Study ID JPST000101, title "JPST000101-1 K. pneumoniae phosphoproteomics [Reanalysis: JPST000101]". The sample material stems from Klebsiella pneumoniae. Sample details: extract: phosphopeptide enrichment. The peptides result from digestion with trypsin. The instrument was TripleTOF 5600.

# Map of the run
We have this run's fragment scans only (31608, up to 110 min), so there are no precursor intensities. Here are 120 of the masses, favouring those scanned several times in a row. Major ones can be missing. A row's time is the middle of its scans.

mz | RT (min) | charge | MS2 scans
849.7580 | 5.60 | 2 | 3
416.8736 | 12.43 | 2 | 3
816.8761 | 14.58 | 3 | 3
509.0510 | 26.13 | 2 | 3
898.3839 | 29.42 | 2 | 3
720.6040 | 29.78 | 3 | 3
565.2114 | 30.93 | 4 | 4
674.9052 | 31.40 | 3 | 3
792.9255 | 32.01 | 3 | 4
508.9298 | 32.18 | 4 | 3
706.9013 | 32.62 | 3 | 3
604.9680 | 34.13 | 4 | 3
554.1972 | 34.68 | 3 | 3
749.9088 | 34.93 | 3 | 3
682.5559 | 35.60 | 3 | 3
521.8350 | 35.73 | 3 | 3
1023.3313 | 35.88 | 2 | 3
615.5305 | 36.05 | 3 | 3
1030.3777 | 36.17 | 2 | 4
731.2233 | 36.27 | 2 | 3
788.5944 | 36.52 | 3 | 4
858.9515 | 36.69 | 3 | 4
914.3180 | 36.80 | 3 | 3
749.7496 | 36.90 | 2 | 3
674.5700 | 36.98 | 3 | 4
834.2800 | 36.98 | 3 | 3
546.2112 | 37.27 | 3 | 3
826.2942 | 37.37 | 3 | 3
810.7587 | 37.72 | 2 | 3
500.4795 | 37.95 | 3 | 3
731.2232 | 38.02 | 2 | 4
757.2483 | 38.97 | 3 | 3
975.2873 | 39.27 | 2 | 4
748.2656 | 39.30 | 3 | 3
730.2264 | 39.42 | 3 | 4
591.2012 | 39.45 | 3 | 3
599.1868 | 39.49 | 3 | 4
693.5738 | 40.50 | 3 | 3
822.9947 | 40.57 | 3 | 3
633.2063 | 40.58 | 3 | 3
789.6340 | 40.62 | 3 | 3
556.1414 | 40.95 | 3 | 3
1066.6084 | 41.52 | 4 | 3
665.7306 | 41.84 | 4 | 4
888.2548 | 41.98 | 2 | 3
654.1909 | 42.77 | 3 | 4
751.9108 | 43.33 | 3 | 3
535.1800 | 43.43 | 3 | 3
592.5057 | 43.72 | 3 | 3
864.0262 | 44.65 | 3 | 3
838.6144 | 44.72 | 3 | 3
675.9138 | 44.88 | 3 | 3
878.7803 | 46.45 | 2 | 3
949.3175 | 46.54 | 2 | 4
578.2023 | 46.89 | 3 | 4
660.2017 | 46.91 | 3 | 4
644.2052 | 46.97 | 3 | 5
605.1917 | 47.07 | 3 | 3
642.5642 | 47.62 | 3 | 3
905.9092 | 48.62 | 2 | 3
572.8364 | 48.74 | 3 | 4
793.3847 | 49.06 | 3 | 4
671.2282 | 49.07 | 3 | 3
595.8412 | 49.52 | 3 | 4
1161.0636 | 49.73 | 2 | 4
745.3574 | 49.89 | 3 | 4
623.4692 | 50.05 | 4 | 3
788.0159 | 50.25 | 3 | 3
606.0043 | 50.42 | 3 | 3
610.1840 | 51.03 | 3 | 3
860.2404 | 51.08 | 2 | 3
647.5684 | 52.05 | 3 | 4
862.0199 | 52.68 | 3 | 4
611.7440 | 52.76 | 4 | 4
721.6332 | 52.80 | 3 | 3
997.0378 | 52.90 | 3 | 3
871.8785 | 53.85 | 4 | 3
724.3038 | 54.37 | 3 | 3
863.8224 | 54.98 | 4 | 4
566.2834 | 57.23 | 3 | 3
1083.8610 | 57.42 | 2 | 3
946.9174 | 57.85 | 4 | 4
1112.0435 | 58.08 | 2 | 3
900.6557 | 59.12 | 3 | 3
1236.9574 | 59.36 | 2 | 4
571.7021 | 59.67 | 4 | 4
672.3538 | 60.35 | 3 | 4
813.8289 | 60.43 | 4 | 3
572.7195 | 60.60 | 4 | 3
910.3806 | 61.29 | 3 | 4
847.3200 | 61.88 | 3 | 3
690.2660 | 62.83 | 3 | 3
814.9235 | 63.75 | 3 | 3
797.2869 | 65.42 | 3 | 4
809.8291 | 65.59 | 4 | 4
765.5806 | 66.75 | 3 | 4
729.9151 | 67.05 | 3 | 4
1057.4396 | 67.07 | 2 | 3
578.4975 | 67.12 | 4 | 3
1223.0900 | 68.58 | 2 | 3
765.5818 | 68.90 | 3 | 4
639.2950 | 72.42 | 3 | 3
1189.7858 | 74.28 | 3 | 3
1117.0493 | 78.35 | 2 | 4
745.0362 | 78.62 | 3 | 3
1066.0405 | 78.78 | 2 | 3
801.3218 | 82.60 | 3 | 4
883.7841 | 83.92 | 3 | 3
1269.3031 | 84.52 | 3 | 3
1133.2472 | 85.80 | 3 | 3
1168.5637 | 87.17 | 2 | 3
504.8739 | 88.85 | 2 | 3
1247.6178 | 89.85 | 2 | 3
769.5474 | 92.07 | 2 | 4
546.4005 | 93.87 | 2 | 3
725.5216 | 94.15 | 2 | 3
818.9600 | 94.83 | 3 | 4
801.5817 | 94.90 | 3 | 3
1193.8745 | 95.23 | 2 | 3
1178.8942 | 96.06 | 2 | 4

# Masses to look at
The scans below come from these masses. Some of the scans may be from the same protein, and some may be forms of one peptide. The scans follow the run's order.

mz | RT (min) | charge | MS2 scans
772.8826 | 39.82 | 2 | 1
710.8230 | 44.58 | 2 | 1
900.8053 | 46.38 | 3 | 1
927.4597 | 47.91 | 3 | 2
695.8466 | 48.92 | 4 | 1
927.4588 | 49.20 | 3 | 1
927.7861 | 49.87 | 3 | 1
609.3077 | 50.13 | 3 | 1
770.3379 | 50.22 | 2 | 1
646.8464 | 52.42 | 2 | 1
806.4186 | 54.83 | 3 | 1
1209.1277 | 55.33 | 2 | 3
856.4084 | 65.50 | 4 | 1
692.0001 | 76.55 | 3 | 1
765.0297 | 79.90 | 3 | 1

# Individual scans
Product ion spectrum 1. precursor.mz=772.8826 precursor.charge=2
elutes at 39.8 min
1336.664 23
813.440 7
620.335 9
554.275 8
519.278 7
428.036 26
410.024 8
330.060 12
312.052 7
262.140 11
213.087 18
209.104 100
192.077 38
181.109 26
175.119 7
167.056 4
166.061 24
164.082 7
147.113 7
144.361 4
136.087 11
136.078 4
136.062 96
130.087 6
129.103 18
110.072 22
What it could be: {"AHPDVELYTASVDK": "high"}
What each peak is: 209.10 = b2; 181.11 = a2; 1336.66 = y12; 110.07 = imm(H); 213.09 = PD internal; 129.10 = y1-H2O; 262.14 = y2; 147.11 = y1; 519.28 = y5; 130.09 = y1-NH3; 136.08 = imm(Y)

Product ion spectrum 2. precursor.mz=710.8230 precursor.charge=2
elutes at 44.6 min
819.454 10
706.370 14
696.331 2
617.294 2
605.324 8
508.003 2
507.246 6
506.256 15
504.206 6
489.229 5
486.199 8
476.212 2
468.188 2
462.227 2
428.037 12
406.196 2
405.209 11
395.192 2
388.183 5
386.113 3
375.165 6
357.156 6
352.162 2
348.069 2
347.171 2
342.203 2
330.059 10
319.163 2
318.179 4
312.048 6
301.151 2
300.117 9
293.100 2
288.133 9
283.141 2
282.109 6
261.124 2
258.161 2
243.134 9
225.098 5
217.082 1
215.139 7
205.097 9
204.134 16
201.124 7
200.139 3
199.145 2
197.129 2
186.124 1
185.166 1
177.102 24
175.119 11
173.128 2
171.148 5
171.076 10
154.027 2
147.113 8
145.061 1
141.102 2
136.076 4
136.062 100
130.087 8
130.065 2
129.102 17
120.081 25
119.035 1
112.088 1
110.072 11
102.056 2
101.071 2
What it could be: {"GFT[+79.9663]SEITVTSNGK": "high", "GFTS[+79.9663]EITVTSNGK": "very low"}
What each peak is (top candidate): 120.08 = imm(F); 177.10 = a2; 129.10 = y1-H2O; 204.13 = y2; 506.26 = y5; 706.37 = y7; 405.21 = y4; 819.45 = y8; 288.13 = b3-H3PO4; 205.10 = b2; 130.09 = y1-NH3; 147.11 = y1; 605.32 = y6; 504.21 = b5-H3PO4; 375.17 = b4-H3PO4; 489.23 = y5-NH3; 388.18 = y4-NH3; 318.18 = y3; 386.11 = b3; 617.29 = b6-H3PO4; 301.15 = y3-NH3; 102.06 = imm(E); 186.12 = y2-H2O

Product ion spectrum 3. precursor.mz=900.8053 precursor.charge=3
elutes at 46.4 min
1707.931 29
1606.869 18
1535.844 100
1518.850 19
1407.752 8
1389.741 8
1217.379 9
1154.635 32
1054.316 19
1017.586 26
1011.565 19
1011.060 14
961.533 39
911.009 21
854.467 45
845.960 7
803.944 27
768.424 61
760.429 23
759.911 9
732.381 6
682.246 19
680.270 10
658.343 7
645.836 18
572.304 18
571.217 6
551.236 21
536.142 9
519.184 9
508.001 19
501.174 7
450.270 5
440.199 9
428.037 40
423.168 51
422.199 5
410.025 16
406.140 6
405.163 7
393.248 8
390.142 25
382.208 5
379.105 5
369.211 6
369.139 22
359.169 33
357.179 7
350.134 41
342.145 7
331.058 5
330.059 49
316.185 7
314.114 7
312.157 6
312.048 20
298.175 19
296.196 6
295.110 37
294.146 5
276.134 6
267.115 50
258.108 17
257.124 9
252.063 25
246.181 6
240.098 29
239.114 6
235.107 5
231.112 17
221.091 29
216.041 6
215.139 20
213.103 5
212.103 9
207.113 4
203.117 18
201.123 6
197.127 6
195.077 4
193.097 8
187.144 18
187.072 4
What it could be: {"M[+15.9949]FQQEVTITAPNGLHTRPAAQFVK": "very high"}
What each peak is: 1535.84 = y14; 768.42 = y14^2; 423.17 = b3; 267.12 = a2; 854.47 = y16^2; 961.53 = y18^2; 295.11 = b2; 359.17 = b3-CH4SO; 1154.64 = y10; 1707.93 = y16; 240.10 = QE-H2O internal; 803.94 = y15^2; 1017.59 = y9; 760.43 = y7; 911.01 = y17^2; 551.24 = b4; 215.14 = TI internal; 298.18 = TIT-H2O internal; 1011.57 = y19^2 13C; 1606.87 = y15; 187.14 = TI-CO internal; 231.11 = b2-CH4SO; 258.11 = QE internal; 1011.06 = y19^2; 680.27 = b5; 212.10 = PN internal; 759.91 = y14-NH3^2; 257.12 = QQ internal; 393.25 = y3; 316.19 = TIT internal; 845.96 = y16-NH3^2; 405.16 = b3-H2O; 357.18 = QEV internal; 197.13 = y3^2; 239.11 = HT internal; 406.14 = b3-NH3; 276.13 = FQ internal; 246.18 = y2; 201.12 = VT internal; 382.21 = PNGL internal

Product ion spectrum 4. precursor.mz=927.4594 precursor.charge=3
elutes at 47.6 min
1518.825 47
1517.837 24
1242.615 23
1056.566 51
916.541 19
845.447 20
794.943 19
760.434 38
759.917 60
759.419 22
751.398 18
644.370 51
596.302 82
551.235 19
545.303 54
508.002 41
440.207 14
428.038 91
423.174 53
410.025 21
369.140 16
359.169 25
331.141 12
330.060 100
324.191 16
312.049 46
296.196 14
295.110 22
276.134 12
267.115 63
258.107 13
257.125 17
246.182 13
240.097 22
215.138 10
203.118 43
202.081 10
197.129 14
Compared with scan 3, the neutral mass is about 79.96 Da heavier. Recurring here: that scan's b2, b3, b4, y2, y3^2 and y7.
What it could be: {"M[+15.9949]FQQEVTITAPNGLHT[+79.9663]RPAAQFVK": "high"}
What each peak is: 267.12 = a2; 423.17 = b3; 760.43 = y7; 359.17 = b3-CH4SO; 1517.84 = y14-H3PO4; 759.42 = y14-H3PO4^2; 295.11 = b2; 845.45 = y16-H3PO4^2; 916.54 = y8; 794.94 = y15-H3PO4^2; 551.24 = b4; 197.13 = y3^2; 246.18 = y2

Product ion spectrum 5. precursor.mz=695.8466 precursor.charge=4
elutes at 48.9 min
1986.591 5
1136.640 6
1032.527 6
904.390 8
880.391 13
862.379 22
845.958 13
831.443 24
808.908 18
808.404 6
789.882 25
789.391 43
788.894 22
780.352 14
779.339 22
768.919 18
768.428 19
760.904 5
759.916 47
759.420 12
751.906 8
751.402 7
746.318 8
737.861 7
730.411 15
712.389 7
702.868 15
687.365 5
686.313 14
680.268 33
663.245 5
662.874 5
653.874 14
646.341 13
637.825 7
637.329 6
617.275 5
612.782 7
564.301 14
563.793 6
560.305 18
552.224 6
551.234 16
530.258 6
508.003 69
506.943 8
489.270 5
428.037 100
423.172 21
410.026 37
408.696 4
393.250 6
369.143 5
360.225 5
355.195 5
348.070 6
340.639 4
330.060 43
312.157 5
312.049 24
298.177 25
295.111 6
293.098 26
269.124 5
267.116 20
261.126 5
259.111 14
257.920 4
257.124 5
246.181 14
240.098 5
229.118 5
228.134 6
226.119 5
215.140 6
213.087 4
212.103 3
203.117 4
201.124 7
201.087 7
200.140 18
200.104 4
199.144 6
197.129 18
Same neutral mass as scan 4, at another charge. Shared peaks include scan 4's b2, b3, b4, y2 and y3^2.
What it could be: {"M[+15.9949]FQQEVTITAPNGLHT[+79.9663]RPAAQFVK": "high"}
What each peak is: 680.27 = b5; 779.34 = b6; 862.38 = b7-H2O; 423.17 = b3; 267.12 = a2; 197.13 = y3^2; 551.23 = b4; 702.87 = y12^2; 653.87 = y12-H3PO4^2; 246.18 = y2; 880.39 = b7; 759.42 = y14-H3PO4^2; 808.40 = y14^2; 393.25 = y3; 1136.64 = y10-H3PO4; 295.11 = b2; 663.25 = b5-NH3; 269.12 = PNG internal

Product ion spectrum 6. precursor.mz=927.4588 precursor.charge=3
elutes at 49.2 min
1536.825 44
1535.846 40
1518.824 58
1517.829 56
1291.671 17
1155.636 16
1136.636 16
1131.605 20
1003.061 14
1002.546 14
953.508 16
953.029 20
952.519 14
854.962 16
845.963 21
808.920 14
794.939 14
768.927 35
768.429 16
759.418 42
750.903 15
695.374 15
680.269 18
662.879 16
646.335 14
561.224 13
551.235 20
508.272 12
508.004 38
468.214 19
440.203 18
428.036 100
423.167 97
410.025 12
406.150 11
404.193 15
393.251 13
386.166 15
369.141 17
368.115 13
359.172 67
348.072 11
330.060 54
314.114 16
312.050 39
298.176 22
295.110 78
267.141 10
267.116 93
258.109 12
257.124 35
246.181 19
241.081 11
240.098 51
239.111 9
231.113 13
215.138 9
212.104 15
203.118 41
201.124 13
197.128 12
What it could be: {"M[+15.9949]FQQEVTITAPNGLHT[+79.9663]RPAAQFVK": "low", "M[+15.9949]FQQEVT[+79.9663]ITAPNGLHTRPAAQFVK": "very low", "M[+15.9949]FQQEVTIT[+79.9663]APNGLHTRPAAQFVK": "very low"}
What each peak is (top candidate): 423.17 = b3; 267.12 = a2; 295.11 = b2; 359.17 = b3-CH4SO; 1518.82 = y14-H3PO4 13C; 1517.83 = y14-H3PO4; 759.42 = y14-H3PO4^2; 953.03 = y18-H3PO4^2 13C; 551.24 = b4; 246.18 = y2; 680.27 = b5; 1136.64 = y10-H3PO4; 386.17 = QQE internal; 404.19 = FQQ internal; 794.94 = y15-H3PO4^2; 952.52 = y18-H3PO4^2; 393.25 = y3; 231.11 = b2-CH4SO; 197.13 = y3^2

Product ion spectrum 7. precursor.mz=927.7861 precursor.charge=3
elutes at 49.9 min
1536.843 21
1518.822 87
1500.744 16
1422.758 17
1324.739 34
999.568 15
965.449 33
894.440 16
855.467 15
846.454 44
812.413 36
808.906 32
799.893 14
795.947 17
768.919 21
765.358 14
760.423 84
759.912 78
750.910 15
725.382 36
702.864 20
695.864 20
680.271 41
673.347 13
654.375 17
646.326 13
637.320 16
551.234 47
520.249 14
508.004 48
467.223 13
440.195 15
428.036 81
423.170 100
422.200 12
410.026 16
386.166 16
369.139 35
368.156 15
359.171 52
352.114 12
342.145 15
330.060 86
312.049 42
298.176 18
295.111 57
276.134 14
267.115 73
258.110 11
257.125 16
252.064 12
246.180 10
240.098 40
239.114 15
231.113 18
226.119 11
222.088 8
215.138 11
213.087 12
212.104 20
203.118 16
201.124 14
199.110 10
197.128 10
What it could be: {"M[+15.9949]FQQEVTIT[+79.9663]APN[+0.9840]GLHTRPAAQFVK": "low"}
What each peak is: 423.17 = b3; 1518.82 = y14-H2O; 760.42 = y7; 759.91 = y14-H2O^2; 267.12 = a2; 295.11 = b2; 359.17 = b3-CH4SO; 551.23 = b4; 680.27 = b5; 1324.74 = y12; 1536.84 = y14; 768.92 = y14^2; 231.11 = b2-CH4SO; 1422.76 = y13-NH3; 654.38 = y12-NH3^2; 386.17 = QQE internal; 368.16 = QQE-H2O internal; 999.57 = y9-H2O; 520.25 = PN[+0.9840]GLH internal; 197.13 = y3^2; 246.18 = y2

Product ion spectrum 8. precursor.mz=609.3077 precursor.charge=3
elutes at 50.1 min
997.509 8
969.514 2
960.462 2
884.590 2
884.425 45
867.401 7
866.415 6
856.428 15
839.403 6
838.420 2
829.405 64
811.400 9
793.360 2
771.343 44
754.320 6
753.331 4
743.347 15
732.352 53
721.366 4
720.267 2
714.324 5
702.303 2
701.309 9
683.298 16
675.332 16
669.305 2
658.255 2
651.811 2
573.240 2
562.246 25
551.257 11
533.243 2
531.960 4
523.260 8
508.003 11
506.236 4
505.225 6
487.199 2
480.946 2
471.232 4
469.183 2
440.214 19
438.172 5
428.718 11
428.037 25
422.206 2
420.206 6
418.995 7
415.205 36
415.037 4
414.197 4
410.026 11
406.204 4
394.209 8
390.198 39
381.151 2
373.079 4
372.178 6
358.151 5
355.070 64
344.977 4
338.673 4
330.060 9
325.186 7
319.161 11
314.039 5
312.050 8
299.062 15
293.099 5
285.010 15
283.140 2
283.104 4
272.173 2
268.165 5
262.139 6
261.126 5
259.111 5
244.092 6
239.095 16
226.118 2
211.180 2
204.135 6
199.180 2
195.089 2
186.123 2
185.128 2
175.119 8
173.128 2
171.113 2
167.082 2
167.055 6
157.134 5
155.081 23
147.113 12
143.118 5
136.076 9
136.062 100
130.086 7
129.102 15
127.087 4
What it could be: {"GLNEHGYIIPGLGDAGDK": "very high"}
What each peak is: 829.41 = y9; 732.35 = y8; 884.43 = b8; 771.34 = b7; 390.20 = y4; 415.21 = y9^2; 562.25 = y6; 155.08 = PG internal; 440.21 = PGLGD internal; 675.33 = y7; 743.35 = a7; 129.10 = y1-H2O; 856.43 = a8; 147.11 = y1; 551.26 = b5; 319.16 = y3; 811.40 = y9-H2O; 136.08 = imm(Y); 523.26 = a5; 997.51 = b9; 130.09 = y1-NH3; 867.40 = b8-NH3; 325.19 = PGLG internal; 754.32 = b7-NH3; 262.14 = y2; 866.42 = b8-H2O; 244.09 = NE internal; 505.23 = y5; 143.12 = a2; 358.15 = HGY internal; 438.17 = NEHG internal; 268.17 = IPG internal; 753.33 = b7-H2O; 406.20 = y9-H2O^2; 471.23 = HGYI internal; 414.20 = b4; 127.09 = PG-CO internal; 381.15 = NEH internal; 171.11 = b2; 969.51 = a9; 195.09 = HG internal; 533.24 = b5-H2O

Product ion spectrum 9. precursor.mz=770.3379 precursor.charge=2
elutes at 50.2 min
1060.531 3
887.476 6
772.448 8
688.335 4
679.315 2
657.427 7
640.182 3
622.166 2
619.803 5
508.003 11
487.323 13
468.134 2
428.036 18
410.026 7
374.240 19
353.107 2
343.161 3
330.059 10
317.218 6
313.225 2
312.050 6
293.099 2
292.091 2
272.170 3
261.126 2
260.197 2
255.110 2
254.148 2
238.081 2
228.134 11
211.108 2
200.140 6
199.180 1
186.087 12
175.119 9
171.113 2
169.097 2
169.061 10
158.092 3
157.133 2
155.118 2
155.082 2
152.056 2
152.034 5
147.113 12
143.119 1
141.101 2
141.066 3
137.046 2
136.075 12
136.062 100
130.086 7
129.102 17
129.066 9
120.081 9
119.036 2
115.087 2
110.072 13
What it could be: {"GQQS[+79.9663]GDDDGLLGGLK": "very high"}
What each peak is: 374.24 = y4; 129.10 = y1-H2O; 487.32 = y5; 147.11 = y1; 186.09 = b2; 228.13 = LGG internal; 169.06 = b2-NH3; 772.45 = y8; 657.43 = y7; 130.09 = y1-NH3; 887.48 = y9; 317.22 = y3; 158.09 = a2; 260.20 = y2

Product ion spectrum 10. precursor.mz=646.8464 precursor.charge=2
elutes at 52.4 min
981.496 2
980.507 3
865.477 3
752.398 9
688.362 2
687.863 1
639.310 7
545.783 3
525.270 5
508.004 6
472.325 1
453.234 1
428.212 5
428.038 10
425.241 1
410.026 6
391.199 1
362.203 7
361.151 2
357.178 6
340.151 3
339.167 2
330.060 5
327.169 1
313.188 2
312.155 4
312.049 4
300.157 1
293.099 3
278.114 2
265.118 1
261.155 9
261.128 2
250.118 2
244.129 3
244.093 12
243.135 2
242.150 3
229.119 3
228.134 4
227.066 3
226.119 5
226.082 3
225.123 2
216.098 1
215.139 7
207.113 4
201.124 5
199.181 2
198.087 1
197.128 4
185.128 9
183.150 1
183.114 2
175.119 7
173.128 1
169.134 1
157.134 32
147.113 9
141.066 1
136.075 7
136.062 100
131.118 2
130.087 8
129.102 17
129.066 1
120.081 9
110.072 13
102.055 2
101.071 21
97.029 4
What it could be: {"ALQDILNYTNK": "very high"}
What each peak is: 157.13 = a2; 101.07 = imm(Q); 129.10 = y1-H2O; 261.16 = y2; 185.13 = b2; 752.40 = y6; 147.11 = y1; 130.09 = y1-NH3; 639.31 = y5; 362.20 = y3; 136.08 = imm(Y); 357.18 = LQD internal; 428.21 = b4; 525.27 = y4; 865.48 = y7; 545.78 = y9-H2O^2; 980.51 = y8; 244.13 = y2-NH3; 313.19 = b3; 391.20 = LNY internal

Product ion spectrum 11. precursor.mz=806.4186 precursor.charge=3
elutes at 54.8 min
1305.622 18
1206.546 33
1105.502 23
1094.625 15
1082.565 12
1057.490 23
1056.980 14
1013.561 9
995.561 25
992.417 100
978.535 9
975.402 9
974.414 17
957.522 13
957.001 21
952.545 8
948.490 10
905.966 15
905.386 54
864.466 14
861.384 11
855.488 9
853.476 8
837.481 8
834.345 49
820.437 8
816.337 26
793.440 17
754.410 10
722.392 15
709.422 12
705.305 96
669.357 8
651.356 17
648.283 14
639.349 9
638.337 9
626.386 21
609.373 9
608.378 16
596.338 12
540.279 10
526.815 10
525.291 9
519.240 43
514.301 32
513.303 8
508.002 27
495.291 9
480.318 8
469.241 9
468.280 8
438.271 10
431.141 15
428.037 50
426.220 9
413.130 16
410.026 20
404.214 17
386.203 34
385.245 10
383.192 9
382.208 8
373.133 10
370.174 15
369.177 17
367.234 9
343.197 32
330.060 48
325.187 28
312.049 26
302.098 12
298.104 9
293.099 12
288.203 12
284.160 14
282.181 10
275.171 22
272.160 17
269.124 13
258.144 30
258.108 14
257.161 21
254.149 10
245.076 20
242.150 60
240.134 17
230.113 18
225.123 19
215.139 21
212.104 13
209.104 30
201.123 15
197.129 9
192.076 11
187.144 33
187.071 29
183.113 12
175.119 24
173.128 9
What it could be: {"LQTLGLTQGTVVTLSAEGEDEQK": "very high"}
What each peak is: 992.42 = y9; 705.31 = y6; 242.15 = b2; 905.39 = y8; 834.35 = y7; 519.24 = y4; 386.20 = y3-H2O; 1206.55 = y11; 187.14 = TL-CO internal; 343.20 = b3; 258.14 = y2-NH3; 187.07 = EG internal; 325.19 = b3-H2O; 816.34 = y7-H2O; 995.56 = b10-H2O; 1105.50 = y10; 275.17 = y2; 215.14 = TL internal; 626.39 = b6; 257.16 = y2-H2O; 245.08 = ED internal; 225.12 = b2-NH3; 1305.62 = y12; 230.11 = QT internal; 272.16 = TLG internal; 974.41 = y9-H2O; 404.21 = y3; 608.38 = b6-H2O; 431.14 = EGED internal; 1094.63 = b11-H2O; 201.12 = TV internal; 648.28 = y5; 258.11 = EQ internal; 212.10 = QT-H2O internal; 183.11 = TV-H2O internal; 302.10 = GED internal; 709.42 = b7-H2O; 254.15 = TLG-H2O internal; 385.25 = TLGL internal; 373.13 = DEQ internal; 438.27 = b4-H2O; 495.29 = b5-H2O; 197.13 = TL-H2O internal; 173.13 = TV-CO internal; 1013.56 = b10; 855.49 = b8; 837.48 = b8-H2O; 513.30 = b5

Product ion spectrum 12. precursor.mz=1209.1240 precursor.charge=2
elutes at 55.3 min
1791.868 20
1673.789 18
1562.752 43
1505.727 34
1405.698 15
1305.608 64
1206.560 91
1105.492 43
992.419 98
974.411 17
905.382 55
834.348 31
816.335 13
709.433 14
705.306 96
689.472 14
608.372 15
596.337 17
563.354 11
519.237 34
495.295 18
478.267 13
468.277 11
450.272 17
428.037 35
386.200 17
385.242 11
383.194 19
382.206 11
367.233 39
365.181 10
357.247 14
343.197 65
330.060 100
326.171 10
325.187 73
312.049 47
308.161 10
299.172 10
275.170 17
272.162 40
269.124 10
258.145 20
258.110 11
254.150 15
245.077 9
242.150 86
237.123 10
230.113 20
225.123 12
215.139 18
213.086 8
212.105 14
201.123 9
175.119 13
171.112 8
Same neutral mass as scan 11, in a different charge state. Recurring here: that scan's y4, y6, y7, y8, y9, y10, y11 and y12.
What it could be: {"LQTLGLTQGTVVTLSAEGEDEQK": "very high"}
What each peak is: 992.42 = y9; 705.31 = y6; 1206.56 = y11; 242.15 = b2; 325.19 = b3-H2O; 343.20 = b3; 1305.61 = y12; 905.38 = y8; 1562.75 = y15; 1105.49 = y10; 272.16 = TLG internal; 1505.73 = y14; 519.24 = y4; 834.35 = y7; 258.15 = y2-NH3; 230.11 = QT internal; 1791.87 = y17; 495.30 = b5-H2O; 1673.79 = y16-NH3; 215.14 = TL internal; 386.20 = y3-H2O; 275.17 = y2; 974.41 = y9-H2O; 608.37 = b6-H2O; 254.15 = TLG-H2O internal; 709.43 = b7-H2O; 212.11 = QT-H2O internal; 816.34 = y7-H2O; 225.12 = b2-NH3; 385.24 = TLGL internal; 258.11 = EQ internal; 326.17 = b3-NH3; 245.08 = ED internal; 201.12 = TV internal; 171.11 = LG internal

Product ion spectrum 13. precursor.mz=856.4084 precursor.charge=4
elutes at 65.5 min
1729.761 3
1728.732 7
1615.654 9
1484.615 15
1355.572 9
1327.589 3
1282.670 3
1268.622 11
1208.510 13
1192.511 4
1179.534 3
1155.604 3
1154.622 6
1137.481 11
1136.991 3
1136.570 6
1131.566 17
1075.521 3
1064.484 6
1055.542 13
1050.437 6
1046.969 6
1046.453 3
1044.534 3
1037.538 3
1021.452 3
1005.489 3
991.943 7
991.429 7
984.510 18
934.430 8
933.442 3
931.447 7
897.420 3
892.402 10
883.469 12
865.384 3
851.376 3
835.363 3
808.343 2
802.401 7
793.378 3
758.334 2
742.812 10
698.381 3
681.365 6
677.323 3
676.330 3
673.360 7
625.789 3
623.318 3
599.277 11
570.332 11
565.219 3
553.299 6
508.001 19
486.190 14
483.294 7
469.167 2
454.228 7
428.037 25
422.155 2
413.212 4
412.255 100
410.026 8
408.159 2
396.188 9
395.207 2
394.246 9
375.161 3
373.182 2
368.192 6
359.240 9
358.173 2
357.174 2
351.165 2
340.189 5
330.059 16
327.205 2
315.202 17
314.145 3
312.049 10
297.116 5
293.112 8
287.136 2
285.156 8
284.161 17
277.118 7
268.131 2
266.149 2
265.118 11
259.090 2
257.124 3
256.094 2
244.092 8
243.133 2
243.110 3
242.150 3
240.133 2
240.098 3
What it could be: {"YEEEVDRESAFEMLQQGVQVATGQQSAPPAK": "very high"}
What each peak is: 412.26 = y4; 984.51 = y10; 315.20 = y3; 1484.62 = b12; 1208.51 = b10; 1055.54 = y11; 883.47 = y9; 1137.48 = b9; 265.12 = a2; 570.33 = y6; 742.81 = b12^2; 1615.65 = b13; 394.25 = y4-H2O; 1355.57 = b11; 285.16 = QGV internal; 293.11 = b2; 483.29 = y5; 277.12 = FE internal; 1728.73 = b14; 1154.62 = y12; 553.30 = y6-NH3; 681.37 = y7-NH3; 1050.44 = b8; 413.21 = QQGV internal; 257.12 = QQ internal; 1282.67 = y13; 242.15 = y5^2; 1037.54 = y11-H2O; 1021.45 = b17^2; 314.15 = QQG internal; 698.38 = y7; 808.34 = b13^2; 358.17 = ATGQ internal; 408.16 = FEM internal; 373.18 = RES internal; 422.16 = b3; 287.14 = TGQ internal; 327.21 = VQV internal; 266.15 = APP internal; 259.09 = EE internal

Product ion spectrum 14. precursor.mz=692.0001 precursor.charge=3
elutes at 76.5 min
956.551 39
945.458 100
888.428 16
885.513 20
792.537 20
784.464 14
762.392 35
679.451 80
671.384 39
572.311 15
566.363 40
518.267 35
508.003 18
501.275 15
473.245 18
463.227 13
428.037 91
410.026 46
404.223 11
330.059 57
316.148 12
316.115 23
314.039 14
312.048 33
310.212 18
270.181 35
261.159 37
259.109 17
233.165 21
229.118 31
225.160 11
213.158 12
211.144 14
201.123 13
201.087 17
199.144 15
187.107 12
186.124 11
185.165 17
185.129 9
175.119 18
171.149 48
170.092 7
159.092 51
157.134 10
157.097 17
What it could be: {"GVLFLVDTWGGS[+79.9663]PFNAASR": "high"}
What each peak is: 945.46 = y10-H3PO4; 159.09 = imm(W); 270.18 = b3; 762.39 = y7; 518.27 = y5; 175.12 = y1; 157.10 = b2; 888.43 = y9-H3PO4; 316.15 = VDT internal; 404.22 = y4

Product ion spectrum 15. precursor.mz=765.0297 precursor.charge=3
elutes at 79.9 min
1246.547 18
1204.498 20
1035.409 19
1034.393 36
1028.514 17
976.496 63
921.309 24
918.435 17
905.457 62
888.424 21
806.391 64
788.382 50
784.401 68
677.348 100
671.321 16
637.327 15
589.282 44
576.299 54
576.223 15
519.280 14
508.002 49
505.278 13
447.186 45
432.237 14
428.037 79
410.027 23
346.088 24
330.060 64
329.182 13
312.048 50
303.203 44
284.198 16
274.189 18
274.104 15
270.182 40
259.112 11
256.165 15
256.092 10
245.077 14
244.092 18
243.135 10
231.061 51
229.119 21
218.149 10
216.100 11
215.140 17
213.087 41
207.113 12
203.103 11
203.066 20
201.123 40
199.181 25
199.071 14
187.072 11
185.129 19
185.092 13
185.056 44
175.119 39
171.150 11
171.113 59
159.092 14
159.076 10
What it could be: {"DDDPSFDELVALAVETGSEGVK": "very high"}
What each peak is: 677.35 = y7; 806.39 = y8; 976.50 = y10; 905.46 = y9; 576.30 = y6; 231.06 = b2; 788.38 = y8-H2O; 447.19 = DPSF internal; 303.20 = y3; 1034.39 = b9; 921.31 = b8; 346.09 = b3; 888.42 = y9-NH3; 203.07 = a2; 1204.50 = b11; 284.20 = LVA internal; 274.10 = GSE internal; 256.17 = ALA internal; 519.28 = y5; 256.09 = GSE-H2O internal

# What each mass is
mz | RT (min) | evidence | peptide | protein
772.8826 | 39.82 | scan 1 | AHPDVELYTASVDK | upp
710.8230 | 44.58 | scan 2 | GFT[+79.9663]SEITVTSNGK (site uncertain) | ptsH
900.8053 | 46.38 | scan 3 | M[+15.9949]FQQEVTITAPNGLHTRPAAQFVK | ptsH
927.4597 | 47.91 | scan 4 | M[+15.9949]FQQEVTITAPNGLHT[+79.9663]RPAAQFVK | ptsH
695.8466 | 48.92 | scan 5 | M[+15.9949]FQQEVTITAPNGLHT[+79.9663]RPAAQFVK | ptsH
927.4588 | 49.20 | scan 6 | M[+15.9949]FQQEVTITAPNGLHT[+79.9663]RPAAQFVK (site uncertain) | ptsH
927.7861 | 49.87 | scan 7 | M[+15.9949]FQQEVTIT[+79.9663]APN[+0.9840]GLHTRPAAQFVK (only a guess) | ptsH, if the peptide is right
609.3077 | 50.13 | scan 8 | GLNEHGYIIPGLGDAGDK | upp
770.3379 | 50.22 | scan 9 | GQQS[+79.9663]GDDDGLLGGLK | yjgR
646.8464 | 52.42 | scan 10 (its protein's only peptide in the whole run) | ALQDILNYTNK | Membrane lipoprotein (A0ABD7NML6) (rests on one peptide)
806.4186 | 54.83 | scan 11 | LQTLGLTQGTVVTLSAEGEDEQK | ptsH
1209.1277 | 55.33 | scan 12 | LQTLGLTQGTVVTLSAEGEDEQK | ptsH
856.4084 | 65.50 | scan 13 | YEEEVDRESAFEMLQQGVQVATGQQSAPPAK | yjgR
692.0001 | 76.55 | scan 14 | GVLFLVDTWGGS[+79.9663]PFNAASR | PTS system mannose-specific EIIAB component (A0ABD7NJW3)
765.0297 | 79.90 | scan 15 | DDDPSFDELVALAVETGSEGVK | PTS system mannose-specific EIIAB component (A0ABD7NJW3)

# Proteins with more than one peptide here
- Scans 1 and 8: 2 peptides of Uracil phosphoribosyltransferase (upp, A6TCB0). These scans cover residues 172-203 of its 208 residues.
- Scans 2, 3, 4, 5, 6, 11 and 12: 3 peptides of Phosphocarrier protein HPr (ptsH, P16481). These scans cover residues 1-24, 28-40 and 50-72 of its 85 residues. Scan 7 may belong here too.
- Scans 9 and 13: 2 peptides of Nucleotide triphosphate hydrolase domain-containing protein (yjgR, A0A333KXC4). These scans cover residues 408-453 of its 500 residues.
- Scans 14 and 15: 2 peptides of PTS system mannose-specific EIIAB component (manX_1, A0ABD7NJW3). These scans cover residues 61-79 and 106-127 of its 323 residues.